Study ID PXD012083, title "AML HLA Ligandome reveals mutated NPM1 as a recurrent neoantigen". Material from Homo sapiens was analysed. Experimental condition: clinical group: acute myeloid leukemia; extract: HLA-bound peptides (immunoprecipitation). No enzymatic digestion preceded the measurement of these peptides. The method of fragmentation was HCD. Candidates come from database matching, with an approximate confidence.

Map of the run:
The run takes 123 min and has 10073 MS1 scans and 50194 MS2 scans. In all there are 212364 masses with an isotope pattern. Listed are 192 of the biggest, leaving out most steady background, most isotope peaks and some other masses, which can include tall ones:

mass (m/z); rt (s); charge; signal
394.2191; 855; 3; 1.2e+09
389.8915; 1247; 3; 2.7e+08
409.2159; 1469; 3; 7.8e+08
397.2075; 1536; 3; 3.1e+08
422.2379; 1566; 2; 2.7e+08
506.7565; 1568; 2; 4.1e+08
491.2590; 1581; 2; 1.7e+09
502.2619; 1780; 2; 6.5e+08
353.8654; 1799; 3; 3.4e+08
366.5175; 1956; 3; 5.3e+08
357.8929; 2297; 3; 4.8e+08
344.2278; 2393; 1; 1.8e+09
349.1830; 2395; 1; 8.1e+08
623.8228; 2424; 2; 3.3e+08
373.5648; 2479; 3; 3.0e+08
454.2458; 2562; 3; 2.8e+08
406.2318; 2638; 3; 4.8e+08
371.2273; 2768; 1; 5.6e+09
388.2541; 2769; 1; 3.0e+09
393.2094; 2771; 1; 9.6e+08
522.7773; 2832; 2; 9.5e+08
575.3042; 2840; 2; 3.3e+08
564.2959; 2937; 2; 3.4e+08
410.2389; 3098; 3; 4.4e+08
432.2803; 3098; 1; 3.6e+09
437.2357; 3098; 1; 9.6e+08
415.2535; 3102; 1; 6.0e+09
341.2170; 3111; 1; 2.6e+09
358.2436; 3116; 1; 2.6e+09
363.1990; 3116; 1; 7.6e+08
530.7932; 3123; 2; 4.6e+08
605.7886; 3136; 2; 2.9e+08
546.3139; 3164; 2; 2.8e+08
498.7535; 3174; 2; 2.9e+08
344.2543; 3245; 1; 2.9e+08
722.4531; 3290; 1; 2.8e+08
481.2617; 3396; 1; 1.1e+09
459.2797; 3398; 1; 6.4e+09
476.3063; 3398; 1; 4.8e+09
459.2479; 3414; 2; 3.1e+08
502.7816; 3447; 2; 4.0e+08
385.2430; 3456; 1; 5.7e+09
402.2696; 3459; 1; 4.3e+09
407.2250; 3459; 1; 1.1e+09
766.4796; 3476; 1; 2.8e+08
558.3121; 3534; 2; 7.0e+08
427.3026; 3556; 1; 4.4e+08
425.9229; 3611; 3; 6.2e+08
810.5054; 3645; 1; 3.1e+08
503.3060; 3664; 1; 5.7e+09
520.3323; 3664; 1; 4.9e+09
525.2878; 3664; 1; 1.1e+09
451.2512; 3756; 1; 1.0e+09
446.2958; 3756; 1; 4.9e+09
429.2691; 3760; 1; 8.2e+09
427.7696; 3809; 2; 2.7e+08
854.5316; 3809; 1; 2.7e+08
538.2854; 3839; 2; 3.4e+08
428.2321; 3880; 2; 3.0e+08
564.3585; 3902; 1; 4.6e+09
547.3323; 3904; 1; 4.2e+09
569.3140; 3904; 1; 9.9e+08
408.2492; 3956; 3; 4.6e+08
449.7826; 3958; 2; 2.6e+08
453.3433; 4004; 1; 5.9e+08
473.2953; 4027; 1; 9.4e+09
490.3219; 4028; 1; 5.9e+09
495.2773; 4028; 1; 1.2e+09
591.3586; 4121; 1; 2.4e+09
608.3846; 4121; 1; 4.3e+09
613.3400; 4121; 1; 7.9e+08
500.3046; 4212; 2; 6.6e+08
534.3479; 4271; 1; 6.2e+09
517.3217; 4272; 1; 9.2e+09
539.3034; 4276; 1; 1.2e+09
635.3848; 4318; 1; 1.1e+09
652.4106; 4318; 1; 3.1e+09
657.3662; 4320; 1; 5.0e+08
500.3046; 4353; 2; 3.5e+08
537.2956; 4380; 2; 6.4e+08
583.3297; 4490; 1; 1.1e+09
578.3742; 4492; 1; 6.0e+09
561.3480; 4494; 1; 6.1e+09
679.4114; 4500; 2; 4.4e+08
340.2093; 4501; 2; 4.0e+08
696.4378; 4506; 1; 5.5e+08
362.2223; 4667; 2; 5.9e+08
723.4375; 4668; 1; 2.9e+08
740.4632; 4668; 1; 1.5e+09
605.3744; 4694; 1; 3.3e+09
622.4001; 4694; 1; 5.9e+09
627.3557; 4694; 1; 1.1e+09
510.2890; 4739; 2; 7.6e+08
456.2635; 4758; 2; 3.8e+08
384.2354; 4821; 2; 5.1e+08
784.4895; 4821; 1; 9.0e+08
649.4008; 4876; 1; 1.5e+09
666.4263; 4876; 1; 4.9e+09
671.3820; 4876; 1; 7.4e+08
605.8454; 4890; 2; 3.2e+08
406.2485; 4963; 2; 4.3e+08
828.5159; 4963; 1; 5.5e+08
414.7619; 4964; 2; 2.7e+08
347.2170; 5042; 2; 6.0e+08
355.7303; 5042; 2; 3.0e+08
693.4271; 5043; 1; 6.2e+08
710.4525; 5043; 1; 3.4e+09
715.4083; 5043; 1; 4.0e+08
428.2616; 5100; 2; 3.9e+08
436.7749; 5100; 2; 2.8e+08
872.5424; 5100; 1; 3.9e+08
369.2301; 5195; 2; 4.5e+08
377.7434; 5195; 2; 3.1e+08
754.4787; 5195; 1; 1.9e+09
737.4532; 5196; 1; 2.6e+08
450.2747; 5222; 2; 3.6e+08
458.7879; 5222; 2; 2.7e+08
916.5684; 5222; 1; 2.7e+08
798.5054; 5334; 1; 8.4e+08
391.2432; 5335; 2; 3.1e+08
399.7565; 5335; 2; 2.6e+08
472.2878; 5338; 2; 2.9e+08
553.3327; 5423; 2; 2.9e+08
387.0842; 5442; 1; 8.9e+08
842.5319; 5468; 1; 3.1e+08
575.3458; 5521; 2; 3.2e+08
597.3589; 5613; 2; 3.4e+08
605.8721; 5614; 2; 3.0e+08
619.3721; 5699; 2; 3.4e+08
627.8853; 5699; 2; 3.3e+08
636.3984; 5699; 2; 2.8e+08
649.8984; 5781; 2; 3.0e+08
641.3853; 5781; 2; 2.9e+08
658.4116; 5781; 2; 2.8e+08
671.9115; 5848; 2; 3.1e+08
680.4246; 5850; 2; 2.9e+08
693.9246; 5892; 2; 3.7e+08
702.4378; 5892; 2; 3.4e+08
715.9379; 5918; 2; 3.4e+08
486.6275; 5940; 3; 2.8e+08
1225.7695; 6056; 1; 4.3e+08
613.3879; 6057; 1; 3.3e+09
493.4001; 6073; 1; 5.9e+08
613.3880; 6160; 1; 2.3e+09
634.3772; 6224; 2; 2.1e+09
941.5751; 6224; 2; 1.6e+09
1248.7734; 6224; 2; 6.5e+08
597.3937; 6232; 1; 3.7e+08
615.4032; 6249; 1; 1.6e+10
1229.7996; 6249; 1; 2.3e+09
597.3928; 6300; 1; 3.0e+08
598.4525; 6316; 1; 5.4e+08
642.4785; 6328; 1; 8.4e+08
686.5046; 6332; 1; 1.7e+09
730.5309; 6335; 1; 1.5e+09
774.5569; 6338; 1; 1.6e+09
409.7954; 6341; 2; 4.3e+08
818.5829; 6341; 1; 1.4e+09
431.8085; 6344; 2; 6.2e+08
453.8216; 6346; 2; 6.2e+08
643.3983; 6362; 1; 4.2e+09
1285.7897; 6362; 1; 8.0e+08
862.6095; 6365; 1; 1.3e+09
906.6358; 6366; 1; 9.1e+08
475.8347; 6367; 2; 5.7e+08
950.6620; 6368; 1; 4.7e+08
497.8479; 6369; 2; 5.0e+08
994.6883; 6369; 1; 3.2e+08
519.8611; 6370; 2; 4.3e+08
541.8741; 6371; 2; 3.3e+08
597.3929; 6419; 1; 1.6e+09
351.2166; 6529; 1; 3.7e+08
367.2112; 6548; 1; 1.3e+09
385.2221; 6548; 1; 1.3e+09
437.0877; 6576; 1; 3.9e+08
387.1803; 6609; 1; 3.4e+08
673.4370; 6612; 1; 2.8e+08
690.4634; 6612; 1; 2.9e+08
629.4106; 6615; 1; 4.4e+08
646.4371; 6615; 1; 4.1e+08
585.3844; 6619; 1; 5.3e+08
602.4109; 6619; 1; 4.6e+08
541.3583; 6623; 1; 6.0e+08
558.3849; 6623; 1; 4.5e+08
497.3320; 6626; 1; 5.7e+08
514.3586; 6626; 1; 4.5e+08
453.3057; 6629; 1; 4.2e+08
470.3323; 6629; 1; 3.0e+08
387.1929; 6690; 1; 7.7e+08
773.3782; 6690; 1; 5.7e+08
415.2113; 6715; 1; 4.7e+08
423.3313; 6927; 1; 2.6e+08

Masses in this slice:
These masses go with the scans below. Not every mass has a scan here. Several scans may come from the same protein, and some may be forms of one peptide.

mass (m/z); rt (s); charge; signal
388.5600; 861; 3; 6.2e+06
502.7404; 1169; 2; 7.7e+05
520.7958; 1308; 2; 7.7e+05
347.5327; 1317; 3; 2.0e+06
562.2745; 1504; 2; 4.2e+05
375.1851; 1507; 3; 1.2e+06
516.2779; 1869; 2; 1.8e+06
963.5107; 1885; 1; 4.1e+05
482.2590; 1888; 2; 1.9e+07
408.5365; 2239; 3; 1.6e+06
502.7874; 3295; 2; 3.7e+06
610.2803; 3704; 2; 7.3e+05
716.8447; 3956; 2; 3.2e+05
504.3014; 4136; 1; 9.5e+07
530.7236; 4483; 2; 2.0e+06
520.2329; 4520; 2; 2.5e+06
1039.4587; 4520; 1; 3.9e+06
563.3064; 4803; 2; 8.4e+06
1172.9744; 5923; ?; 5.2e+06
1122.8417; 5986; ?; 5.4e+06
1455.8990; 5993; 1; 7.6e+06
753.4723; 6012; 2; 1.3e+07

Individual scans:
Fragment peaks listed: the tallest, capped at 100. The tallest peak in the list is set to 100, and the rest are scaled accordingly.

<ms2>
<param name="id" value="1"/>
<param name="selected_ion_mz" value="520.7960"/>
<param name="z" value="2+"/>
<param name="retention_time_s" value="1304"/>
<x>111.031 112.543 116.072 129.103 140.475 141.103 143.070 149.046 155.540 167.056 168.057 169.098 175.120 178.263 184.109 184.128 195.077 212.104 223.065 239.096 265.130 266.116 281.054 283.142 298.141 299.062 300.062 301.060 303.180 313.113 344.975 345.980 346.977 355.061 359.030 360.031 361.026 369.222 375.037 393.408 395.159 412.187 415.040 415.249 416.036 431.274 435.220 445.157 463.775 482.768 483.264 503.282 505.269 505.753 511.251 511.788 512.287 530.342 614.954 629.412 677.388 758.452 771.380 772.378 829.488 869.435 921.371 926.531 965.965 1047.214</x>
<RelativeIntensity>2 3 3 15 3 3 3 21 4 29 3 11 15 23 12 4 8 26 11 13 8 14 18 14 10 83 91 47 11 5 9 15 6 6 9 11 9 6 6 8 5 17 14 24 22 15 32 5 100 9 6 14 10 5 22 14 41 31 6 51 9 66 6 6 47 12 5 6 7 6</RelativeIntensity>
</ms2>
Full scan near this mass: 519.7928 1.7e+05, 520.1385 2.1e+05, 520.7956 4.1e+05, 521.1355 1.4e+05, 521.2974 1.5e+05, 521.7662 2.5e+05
Likeliest peptide: NPAEVVKQR (near certain)
Ions assigned: 175.120 [y1], 303.180 [y2], 431.274 [y3], 530.342 [y4], 629.412 [y5], 758.452 [y6], 829.488 [y7], 415.249 [y7++], 926.531 [y8], 463.775 [y8++], 212.104 [b2], 283.142 [b3], 412.187 [b4], 511.251 [b5], 195.077 [b2-NH3], 265.130 [b3-H2O], 266.116 [b3-NH3], 395.159 [b4-NH3], 184.109 [a2], 511.788 [p-H2O++], 512.287 [p-NH3++], 141.103 [internal-PA-CO], 169.098 [internal-PA], 298.141 [internal-PAE]

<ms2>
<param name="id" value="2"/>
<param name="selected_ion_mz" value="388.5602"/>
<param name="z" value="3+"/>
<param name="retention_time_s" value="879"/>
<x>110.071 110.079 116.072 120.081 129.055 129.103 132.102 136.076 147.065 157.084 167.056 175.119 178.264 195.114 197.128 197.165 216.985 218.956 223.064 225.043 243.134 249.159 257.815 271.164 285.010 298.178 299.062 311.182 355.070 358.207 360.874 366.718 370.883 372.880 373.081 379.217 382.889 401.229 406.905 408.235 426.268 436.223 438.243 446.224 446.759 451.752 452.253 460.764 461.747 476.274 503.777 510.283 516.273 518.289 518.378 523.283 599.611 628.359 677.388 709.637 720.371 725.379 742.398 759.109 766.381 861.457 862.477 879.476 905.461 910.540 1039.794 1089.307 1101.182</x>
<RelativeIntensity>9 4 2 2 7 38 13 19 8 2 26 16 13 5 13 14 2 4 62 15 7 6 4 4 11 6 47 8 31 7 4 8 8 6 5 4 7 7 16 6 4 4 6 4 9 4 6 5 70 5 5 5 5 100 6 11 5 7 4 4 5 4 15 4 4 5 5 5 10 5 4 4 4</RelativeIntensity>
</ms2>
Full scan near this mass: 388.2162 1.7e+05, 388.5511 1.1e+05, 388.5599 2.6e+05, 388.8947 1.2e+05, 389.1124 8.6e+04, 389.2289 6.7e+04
Likeliest peptide: unidentified

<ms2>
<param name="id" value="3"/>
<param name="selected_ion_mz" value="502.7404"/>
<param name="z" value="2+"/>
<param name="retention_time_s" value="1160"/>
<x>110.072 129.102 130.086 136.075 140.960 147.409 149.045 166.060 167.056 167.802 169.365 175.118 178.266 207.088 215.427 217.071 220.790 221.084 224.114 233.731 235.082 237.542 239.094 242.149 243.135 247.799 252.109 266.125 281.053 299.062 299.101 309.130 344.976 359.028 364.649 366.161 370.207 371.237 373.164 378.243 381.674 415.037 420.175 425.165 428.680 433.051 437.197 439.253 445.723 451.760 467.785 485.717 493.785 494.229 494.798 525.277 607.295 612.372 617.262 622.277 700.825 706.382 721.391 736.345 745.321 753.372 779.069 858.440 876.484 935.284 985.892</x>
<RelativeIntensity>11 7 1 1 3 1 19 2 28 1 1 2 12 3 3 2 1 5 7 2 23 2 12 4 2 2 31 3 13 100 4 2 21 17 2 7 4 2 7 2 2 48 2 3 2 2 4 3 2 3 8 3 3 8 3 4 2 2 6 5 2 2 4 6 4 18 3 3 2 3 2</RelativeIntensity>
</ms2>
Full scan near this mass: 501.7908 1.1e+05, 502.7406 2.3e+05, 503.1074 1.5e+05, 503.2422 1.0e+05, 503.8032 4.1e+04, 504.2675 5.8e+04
Likeliest peptide: NHPMHQQL (near certain)
Ions assigned: 525.277 [y4], 753.372 [y6], 445.723 [y7++], 252.109 [b2], 617.262 [b5], 745.321 [b6], 373.164 [b6++], 437.197 [b7++], 242.149 [y2-H2O], 243.135 [y2-NH3], 370.207 [y3-H2O], 736.345 [y6-NH3], 235.082 [b2-NH3], 364.649 [b6-NH3++], 428.680 [b7-NH3++], 224.114 [a2], 494.229 [p-NH3++], 366.161 [internal-HPM], 622.277 [internal-PMHQQ], 110.072 [imm. H]

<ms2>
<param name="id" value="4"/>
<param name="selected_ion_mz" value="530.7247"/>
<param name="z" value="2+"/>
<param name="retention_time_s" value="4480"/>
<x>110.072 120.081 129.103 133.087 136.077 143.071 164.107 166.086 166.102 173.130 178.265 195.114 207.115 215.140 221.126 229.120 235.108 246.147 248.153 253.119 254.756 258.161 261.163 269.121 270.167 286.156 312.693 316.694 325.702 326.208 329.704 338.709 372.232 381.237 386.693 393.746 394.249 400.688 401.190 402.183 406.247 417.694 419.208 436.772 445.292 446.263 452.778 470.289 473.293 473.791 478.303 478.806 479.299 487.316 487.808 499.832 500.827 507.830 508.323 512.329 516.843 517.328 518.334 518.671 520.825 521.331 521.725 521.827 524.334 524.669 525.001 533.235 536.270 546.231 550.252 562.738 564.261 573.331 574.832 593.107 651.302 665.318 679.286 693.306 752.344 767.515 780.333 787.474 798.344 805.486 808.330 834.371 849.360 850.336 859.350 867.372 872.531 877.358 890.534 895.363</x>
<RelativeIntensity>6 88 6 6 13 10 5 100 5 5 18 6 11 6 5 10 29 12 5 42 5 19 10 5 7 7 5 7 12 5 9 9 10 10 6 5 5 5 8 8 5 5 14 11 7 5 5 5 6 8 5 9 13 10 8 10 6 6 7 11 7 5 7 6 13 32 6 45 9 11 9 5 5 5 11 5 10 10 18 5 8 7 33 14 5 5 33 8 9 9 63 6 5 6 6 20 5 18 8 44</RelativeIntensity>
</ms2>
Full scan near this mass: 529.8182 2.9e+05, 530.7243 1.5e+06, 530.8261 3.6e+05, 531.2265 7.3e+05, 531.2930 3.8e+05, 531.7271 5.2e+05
Likeliest peptide: DFRMEESF (very likely)
Ions assigned: 166.086 [y1], 253.119 [y2], 798.344 [y6], 419.208 [b3], 550.252 [b4], 679.286 [b5], 808.330 [b6], 895.363 [b7], 780.333 [y6-H2O], 401.190 [b3-H2O], 402.183 [b3-NH3], 877.358 [b7-H2O], 235.108 [a2], 867.372 [a7], 521.725 [p-H2O++], 546.231 [internal-RMEE], 564.261 [internal-FRME], 120.081 [imm. F]

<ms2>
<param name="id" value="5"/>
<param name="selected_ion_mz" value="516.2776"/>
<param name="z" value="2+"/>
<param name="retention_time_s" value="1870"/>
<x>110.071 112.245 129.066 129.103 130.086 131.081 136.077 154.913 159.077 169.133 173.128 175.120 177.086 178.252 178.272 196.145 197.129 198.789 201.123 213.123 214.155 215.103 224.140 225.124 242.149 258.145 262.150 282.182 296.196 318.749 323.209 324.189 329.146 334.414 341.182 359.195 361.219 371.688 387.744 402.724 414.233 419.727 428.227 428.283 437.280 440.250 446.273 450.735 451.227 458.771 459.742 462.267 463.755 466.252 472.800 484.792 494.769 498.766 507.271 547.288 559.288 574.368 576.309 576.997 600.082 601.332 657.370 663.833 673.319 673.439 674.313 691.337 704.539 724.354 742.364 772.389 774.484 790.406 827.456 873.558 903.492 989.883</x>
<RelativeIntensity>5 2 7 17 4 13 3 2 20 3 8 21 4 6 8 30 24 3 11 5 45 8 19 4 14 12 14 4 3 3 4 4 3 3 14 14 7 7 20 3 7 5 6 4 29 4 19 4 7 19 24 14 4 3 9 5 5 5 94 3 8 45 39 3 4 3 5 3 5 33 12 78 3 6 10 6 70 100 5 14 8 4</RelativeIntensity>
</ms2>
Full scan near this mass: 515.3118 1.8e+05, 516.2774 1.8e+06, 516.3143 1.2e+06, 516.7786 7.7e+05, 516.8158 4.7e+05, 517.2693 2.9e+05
Likeliest peptide: QIVDNTVSR (near certain)
Ions assigned: 175.120 [y1], 262.150 [y2], 361.219 [y3], 462.267 [y4], 576.309 [y5], 691.337 [y6], 790.406 [y7], 903.492 [y8], 242.149 [b2], 559.288 [y5-NH3], 673.319 [y6-H2O], 674.313 [y6-NH3], 772.389 [y7-H2O], 224.140 [b2-H2O], 225.124 [b2-NH3], 323.209 [b3-H2O], 324.189 [b3-NH3], 214.155 [a2], 507.271 [p-H2O++], 173.128 [internal-TV-CO], 201.123 [internal-TV], 215.103 [internal-VD], 329.146 [internal-VDN]

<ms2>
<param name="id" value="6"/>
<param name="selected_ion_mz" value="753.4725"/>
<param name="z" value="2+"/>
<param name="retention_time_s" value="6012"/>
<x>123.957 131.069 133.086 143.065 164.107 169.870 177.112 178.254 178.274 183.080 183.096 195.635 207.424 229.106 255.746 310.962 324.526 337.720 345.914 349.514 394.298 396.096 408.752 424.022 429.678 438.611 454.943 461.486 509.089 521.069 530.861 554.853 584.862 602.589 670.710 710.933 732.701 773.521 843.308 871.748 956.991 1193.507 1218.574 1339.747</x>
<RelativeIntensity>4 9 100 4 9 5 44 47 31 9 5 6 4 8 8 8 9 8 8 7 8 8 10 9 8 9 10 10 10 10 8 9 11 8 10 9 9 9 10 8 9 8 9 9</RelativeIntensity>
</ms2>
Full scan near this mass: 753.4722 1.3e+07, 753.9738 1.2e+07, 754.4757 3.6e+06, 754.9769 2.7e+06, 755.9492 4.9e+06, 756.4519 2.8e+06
Likeliest peptide: unassigned

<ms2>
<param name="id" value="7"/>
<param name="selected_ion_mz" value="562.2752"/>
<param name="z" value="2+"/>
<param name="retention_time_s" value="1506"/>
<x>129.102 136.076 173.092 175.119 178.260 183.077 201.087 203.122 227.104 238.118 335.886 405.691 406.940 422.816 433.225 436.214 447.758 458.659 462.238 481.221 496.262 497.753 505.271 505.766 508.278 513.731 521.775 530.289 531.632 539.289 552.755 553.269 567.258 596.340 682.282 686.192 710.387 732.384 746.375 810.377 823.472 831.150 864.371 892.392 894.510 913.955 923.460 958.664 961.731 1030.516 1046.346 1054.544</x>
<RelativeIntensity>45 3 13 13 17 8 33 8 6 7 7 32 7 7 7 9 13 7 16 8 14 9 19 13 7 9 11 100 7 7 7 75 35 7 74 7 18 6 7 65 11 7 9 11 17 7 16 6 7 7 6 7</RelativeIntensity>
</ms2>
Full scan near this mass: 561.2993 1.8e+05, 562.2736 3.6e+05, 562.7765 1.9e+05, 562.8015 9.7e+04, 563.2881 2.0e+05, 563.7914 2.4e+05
Likeliest peptide: EAIKDMSSSR (near certain)
Ions assigned: 175.119 [y1], 436.214 [y4], 567.258 [y5], 682.282 [y6], 810.377 [y7], 405.691 [y7++], 923.460 [y8], 462.238 [y8++], 497.753 [y9++], 201.087 [b2], 183.077 [b2-H2O], 173.092 [a2], 553.269 [p-H2O++]

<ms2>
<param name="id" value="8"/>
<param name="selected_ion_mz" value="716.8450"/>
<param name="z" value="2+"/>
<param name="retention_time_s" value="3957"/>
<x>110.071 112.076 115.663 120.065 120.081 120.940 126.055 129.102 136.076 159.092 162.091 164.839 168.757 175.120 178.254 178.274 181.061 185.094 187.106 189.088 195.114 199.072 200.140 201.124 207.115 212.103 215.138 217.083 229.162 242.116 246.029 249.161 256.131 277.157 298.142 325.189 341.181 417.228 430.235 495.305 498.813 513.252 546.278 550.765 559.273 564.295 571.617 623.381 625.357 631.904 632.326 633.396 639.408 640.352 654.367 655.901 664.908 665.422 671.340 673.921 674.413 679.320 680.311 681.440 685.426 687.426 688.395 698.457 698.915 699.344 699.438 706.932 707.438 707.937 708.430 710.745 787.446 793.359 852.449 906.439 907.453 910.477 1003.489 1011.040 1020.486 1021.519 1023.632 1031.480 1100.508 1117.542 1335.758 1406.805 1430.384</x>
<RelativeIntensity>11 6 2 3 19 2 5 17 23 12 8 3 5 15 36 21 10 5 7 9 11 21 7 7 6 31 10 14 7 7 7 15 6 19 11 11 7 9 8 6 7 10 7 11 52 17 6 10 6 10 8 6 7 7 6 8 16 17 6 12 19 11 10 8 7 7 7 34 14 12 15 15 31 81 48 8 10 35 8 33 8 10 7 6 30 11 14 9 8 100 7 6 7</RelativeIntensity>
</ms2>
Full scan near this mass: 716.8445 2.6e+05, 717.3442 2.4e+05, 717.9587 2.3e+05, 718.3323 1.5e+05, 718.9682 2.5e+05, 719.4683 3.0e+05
Likeliest peptide: ESVPNLNDFNQR (near certain)
Ions assigned: 175.120 [y1], 417.228 [y3], 564.295 [y4], 679.320 [y5], 793.359 [y6], 906.439 [y7], 1020.486 [y8], 1117.542 [y9], 559.273 [y9++], 217.083 [b2], 546.278 [y4-H2O], 1100.508 [y9-NH3], 550.765 [y9-NH3++], 199.072 [b2-H2O], 298.142 [b3-H2O], 189.088 [a2], 325.189 [internal-PNL], 120.081 [imm. F]

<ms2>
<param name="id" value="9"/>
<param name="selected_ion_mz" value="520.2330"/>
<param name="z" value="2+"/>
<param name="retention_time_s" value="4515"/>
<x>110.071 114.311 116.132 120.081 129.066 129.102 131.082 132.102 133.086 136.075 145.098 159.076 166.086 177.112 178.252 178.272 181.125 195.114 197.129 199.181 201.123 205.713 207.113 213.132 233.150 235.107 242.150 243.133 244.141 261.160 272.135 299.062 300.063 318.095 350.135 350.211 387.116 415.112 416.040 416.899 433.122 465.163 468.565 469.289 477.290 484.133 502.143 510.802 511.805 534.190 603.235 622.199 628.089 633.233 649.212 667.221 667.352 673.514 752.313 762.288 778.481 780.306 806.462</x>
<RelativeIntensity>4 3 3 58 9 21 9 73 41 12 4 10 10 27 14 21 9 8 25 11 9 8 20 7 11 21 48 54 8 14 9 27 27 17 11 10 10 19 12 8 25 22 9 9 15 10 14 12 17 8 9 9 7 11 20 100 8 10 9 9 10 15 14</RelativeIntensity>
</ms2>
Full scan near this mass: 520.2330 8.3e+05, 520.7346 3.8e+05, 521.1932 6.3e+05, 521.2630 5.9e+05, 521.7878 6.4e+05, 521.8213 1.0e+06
Likeliest peptide: FSDDSDLQL (near certain)
Ions assigned: 132.102 [y1], 235.107 [b2], 350.135 [b3], 465.163 [b4], 667.221 [b6], 780.306 [b7], 242.150 [y2-H2O], 243.133 [y2-NH3], 649.212 [b6-H2O], 762.288 [b7-H2O], 207.113 [a2], 752.313 [a7], 318.095 [internal-SDD], 433.122 [internal-DDSD], 120.081 [imm. F]

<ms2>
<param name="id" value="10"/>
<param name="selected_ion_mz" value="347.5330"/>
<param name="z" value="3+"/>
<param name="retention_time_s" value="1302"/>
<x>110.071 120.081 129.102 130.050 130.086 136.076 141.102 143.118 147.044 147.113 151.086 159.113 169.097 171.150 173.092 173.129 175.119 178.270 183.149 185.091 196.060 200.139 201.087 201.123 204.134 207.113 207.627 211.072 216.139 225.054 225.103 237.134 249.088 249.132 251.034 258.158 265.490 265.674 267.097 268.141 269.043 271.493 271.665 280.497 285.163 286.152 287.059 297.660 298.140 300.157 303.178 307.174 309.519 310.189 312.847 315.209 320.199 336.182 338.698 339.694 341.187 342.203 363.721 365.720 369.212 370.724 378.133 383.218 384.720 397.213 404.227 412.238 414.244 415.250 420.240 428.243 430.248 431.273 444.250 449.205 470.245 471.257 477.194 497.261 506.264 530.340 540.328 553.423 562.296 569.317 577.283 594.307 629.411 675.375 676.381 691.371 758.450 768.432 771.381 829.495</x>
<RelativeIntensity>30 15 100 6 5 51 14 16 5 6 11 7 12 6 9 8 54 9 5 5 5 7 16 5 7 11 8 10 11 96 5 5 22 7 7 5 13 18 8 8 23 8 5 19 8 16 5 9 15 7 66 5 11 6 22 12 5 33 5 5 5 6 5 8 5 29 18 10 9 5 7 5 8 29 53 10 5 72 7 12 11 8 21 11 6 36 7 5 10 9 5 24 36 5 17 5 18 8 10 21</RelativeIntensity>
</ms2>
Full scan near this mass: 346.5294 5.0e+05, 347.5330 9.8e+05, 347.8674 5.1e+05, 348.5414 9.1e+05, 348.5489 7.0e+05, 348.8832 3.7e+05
The same neutral mass as scan 1, at another charge and at about the same time. Recurring here: that scan's y1, y2, y3, y4, y5, y6, y7 and y7++.
Likeliest peptide: NPAEVVKQR (near certain)
Ions assigned: 175.119 [y1], 303.178 [y2], 431.273 [y3], 216.139 [y3++], 530.340 [y4], 265.674 [y4++], 629.411 [y5], 315.209 [y5++], 758.450 [y6], 829.495 [y7], 415.250 [y7++], 309.519 [y8+++], 286.152 [y2-NH3], 414.244 [y3-NH3], 207.627 [y3-NH3++], 370.724 [y6-H2O++], 298.140 [internal-PAE], 300.157 [internal-AEV]

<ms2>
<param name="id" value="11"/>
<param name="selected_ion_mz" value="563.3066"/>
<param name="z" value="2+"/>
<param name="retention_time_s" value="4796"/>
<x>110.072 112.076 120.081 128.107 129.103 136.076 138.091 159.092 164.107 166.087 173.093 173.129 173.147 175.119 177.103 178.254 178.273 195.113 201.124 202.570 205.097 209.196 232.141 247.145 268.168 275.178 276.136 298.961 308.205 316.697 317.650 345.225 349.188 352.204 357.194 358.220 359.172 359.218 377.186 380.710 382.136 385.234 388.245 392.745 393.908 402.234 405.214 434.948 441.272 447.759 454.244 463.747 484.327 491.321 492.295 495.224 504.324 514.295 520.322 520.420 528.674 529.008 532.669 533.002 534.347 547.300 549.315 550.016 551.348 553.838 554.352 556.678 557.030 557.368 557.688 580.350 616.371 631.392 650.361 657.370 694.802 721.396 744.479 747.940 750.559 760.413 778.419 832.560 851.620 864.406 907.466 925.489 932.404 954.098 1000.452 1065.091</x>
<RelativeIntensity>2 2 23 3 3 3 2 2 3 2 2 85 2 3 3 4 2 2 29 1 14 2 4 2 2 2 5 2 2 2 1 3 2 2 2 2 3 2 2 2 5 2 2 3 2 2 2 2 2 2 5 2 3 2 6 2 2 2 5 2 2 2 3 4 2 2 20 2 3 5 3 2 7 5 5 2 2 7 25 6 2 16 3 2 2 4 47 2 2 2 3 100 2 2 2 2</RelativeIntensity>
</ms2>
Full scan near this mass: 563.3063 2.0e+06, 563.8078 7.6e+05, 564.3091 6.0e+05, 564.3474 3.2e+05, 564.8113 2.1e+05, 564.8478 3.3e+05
Likeliest peptide: TVFGATGFLGR (near certain)
Ions assigned: 175.119 [y1], 232.141 [y2], 345.225 [y3], 492.295 [y4], 549.315 [y5], 650.361 [y6], 721.396 [y7], 778.419 [y8], 925.489 [y9], 201.124 [b2], 405.214 [b4], 760.413 [y8-H2O], 380.710 [y8-H2O++], 454.244 [y9-H2O++], 173.129 [a2], 173.093 [internal-AT], 177.103 [internal-FG-CO], 205.097 [internal-FG], 247.145 [internal-VF], 276.136 [internal-FGA], 120.081 [imm. F]

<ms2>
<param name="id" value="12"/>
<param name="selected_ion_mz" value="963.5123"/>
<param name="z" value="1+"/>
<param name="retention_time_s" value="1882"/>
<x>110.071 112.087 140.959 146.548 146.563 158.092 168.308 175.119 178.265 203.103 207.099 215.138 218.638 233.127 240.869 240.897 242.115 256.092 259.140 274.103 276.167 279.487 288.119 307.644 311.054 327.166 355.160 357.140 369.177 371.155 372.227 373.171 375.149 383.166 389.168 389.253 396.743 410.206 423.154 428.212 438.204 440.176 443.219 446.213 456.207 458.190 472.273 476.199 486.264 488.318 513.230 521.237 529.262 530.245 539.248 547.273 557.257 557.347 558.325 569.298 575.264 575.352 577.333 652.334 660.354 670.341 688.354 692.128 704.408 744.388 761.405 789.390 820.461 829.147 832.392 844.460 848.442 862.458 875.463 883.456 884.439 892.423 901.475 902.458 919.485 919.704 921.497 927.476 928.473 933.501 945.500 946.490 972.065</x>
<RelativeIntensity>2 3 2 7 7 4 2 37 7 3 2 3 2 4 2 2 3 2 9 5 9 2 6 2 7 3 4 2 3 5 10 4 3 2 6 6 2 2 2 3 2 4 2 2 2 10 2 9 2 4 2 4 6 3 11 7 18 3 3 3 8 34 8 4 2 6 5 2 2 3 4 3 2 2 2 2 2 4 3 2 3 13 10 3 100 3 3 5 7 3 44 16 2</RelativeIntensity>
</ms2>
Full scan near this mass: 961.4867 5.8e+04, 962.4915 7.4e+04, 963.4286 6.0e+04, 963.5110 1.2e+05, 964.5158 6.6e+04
Likeliest peptide: TTGESVITR (near certain)
Ions assigned: 175.119 [y1], 276.167 [y2], 389.253 [y3], 488.318 [y4], 575.352 [y5], 704.408 [y6], 761.405 [y7], 862.458 [y8], 203.103 [b2], 389.168 [b4], 476.199 [b5], 575.264 [b6], 688.354 [b7], 789.390 [b8], 557.347 [y5-H2O], 558.325 [y5-NH3], 744.388 [y7-NH3], 844.460 [y8-H2O], 371.155 [b4-H2O], 458.190 [b5-H2O], 557.257 [b6-H2O], 670.341 [b7-H2O], 547.273 [a6], 660.354 [a7], 945.500 [p-H2O], 946.490 [p-NH3], 215.138 [internal-IT], 256.092 [internal-GES-H2O], 274.103 [internal-GES], 288.119 [internal-TGE], 373.171 [internal-GESV], 375.149 [internal-TGES], 112.087 [imm. R-NH3]

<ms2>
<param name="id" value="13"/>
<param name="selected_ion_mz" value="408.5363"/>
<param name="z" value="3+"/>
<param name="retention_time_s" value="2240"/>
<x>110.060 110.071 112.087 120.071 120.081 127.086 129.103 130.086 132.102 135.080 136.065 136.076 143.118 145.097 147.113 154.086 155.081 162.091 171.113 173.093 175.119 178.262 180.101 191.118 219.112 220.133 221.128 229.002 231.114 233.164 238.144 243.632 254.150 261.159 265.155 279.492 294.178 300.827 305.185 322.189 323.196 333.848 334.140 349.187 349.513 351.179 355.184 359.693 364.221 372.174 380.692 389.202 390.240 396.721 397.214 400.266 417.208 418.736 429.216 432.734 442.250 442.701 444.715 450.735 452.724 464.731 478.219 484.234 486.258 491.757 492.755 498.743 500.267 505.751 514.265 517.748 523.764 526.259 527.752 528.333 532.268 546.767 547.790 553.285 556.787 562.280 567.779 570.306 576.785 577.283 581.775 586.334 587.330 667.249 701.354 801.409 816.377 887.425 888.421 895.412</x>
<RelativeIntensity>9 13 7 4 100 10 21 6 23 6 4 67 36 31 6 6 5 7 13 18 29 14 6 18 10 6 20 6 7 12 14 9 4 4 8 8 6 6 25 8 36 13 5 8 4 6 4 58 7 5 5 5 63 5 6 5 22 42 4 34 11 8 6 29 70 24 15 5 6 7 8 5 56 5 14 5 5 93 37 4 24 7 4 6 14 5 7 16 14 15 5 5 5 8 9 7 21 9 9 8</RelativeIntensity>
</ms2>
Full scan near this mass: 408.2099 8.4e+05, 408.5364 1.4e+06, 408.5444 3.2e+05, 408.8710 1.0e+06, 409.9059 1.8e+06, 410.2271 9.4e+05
Likeliest peptide: ATFADMQQRR (near certain)
Ions assigned: 175.119 [y1], 587.330 [y4], 359.693 [y5++], 417.208 [y6++], 452.724 [y7++], 526.259 [y8++], 576.785 [y9++], 173.093 [b2], 442.250 [y3-NH3], 570.306 [y4-NH3], 701.354 [y5-NH3], 351.179 [y5-NH3++], 816.377 [y6-NH3], 887.425 [y7-NH3], 517.748 [y8-NH3++], 567.779 [y9-H2O++], 155.081 [b2-H2O], 145.097 [a2], 334.140 [internal-FAD], 112.087 [imm. R-NH3], 120.081 [imm. F], 577.283 [y9++ isotope], 888.421 [y7-NH3 isotope]

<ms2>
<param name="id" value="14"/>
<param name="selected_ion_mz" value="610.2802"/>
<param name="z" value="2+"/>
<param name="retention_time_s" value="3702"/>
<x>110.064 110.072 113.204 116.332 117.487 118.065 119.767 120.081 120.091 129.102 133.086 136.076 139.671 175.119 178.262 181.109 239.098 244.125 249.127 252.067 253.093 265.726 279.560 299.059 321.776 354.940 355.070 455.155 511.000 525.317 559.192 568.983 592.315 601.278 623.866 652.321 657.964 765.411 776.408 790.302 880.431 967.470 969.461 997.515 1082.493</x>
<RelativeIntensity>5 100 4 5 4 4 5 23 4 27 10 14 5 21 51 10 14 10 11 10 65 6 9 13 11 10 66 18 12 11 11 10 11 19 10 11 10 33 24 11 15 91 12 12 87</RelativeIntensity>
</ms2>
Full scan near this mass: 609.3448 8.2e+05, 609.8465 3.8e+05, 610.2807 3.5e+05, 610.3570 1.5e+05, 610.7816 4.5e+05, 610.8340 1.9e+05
Likeliest peptide: HDSDLAQFMR (near certain)
Ions assigned: 175.119 [y1], 652.321 [y5], 765.411 [y6], 880.431 [y7], 967.470 [y8], 1082.493 [y9], 253.093 [b2], 455.155 [b4], 601.278 [p-H2O++], 110.072 [imm. H], 120.081 [imm. F]

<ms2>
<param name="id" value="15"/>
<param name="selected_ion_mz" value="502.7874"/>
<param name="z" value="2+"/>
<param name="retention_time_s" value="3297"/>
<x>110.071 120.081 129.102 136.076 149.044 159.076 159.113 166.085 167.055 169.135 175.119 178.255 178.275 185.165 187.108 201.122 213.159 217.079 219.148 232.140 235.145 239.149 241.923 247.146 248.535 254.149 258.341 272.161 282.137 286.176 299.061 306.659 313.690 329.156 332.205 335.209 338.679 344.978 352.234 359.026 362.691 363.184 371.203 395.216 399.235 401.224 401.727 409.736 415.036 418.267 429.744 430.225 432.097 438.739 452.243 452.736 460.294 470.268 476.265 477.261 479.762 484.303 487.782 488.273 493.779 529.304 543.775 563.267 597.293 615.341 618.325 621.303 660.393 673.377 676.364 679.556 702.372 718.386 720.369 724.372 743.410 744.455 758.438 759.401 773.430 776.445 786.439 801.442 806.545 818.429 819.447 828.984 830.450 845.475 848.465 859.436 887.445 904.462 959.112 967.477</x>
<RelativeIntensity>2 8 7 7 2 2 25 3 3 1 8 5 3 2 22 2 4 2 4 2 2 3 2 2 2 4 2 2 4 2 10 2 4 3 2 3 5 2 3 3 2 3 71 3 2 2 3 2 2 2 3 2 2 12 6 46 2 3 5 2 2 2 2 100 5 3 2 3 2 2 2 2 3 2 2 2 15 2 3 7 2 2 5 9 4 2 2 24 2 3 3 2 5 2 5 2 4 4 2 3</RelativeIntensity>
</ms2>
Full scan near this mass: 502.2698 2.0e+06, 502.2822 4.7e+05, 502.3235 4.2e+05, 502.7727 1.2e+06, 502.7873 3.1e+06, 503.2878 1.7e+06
Likeliest peptide: SVVSRIMGR (near certain)
Ions assigned: 175.119 [y1], 232.140 [y2], 363.184 [y3], 476.265 [y4], 409.736 [y7++], 187.108 [b2], 286.176 [b3], 529.304 [b5], 773.430 [b7], 830.450 [b8], 615.341 [y5-NH3], 702.372 [y6-NH3], 801.442 [y7-NH3], 401.224 [y7-NH3++], 159.113 [a2], 493.779 [p-H2O++]

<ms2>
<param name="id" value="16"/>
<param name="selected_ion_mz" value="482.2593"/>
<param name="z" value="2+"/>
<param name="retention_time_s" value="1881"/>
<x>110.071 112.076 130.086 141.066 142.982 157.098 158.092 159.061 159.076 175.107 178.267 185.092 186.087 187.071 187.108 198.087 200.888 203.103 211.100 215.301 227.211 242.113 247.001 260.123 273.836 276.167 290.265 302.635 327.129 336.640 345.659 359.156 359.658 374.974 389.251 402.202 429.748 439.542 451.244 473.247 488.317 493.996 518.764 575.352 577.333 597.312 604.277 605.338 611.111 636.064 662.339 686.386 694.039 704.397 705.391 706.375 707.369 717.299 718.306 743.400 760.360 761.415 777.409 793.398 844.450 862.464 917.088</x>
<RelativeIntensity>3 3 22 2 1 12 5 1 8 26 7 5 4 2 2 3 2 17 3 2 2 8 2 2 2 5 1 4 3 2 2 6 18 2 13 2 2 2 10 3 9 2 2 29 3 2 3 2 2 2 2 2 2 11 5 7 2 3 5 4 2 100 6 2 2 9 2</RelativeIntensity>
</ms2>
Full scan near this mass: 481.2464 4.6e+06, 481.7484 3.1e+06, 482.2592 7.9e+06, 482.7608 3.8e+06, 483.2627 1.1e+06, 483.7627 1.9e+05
Same neutral mass as scan 12, at another charge and at about the same time. Recurring here: that scan's b2, y2, y3, y4, y5, y6, y7 and y8.
Likeliest peptide: TTGESVITR (near certain)
Ions assigned: 276.167 [y2], 389.251 [y3], 488.317 [y4], 575.352 [y5], 704.397 [y6], 761.415 [y7], 862.464 [y8], 203.103 [b2], 260.123 [b3], 158.092 [y1-NH3], 686.386 [y6-H2O], 743.400 [y7-H2O], 844.450 [y8-H2O], 185.092 [b2-H2O], 242.113 [b3-H2O], 175.107 [a2], 141.066 [internal-TG-H2O], 159.076 [internal-TG], 187.071 [internal-GE], 187.108 [internal-SV]

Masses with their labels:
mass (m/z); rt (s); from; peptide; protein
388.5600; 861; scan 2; unknown; -
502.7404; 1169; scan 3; NHPMHQQL; ANKHD1
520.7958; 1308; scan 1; NPAEVVKQR; SLC25A28 (or a close relative)
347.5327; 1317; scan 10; NPAEVVKQR; SLC25A28 (or a close relative)
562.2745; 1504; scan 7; EAIKDMSSSR; TTK
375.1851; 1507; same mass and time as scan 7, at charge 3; EAIKDMSSSR; TTK
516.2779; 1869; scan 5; QIVDNTVSR; ZEB2
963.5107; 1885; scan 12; TTGESVITR; KPNA6
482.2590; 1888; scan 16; TTGESVITR; KPNA6
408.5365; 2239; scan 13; ATFADMQQRR; ZEB2
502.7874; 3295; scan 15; SVVSRIMGR; ANKHD1
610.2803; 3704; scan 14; HDSDLAQFMR; TPP1
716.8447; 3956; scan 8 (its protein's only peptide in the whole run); ESVPNLNDFNQR; NPAT (rests on one peptide)
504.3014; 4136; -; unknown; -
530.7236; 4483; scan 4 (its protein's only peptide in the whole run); DFRMEESF; TMPO (rests on one peptide)
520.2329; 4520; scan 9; FSDDSDLQL; KPNA6
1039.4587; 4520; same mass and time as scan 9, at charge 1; FSDDSDLQL; KPNA6
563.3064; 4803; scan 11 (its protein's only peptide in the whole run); TVFGATGFLGR; NDUFA9 (rests on one peptide)
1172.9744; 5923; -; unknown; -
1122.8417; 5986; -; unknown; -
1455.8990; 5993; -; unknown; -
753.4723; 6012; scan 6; unknown; -

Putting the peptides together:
- Scans 3 and 15: 2 peptides of Ankyrin repeat and KH domain-containing protein 1 (ANKHD1, Q8IWZ3). These scans cover residues 1705-1713 and 2422-2429 of its 2542 residues.
- Scans 5 and 13: 2 peptides of Zinc finger E-box-binding homeobox 2 (ZEB2, O60315). These scans cover residues 465-473 and 944-953 of its 1214 residues.
- Scans 9, 12 and 16: 2 peptides of Importin subunit alpha-7 (KPNA6, O60684). These scans cover residues 75-83 and 90-98 of its 536 residues.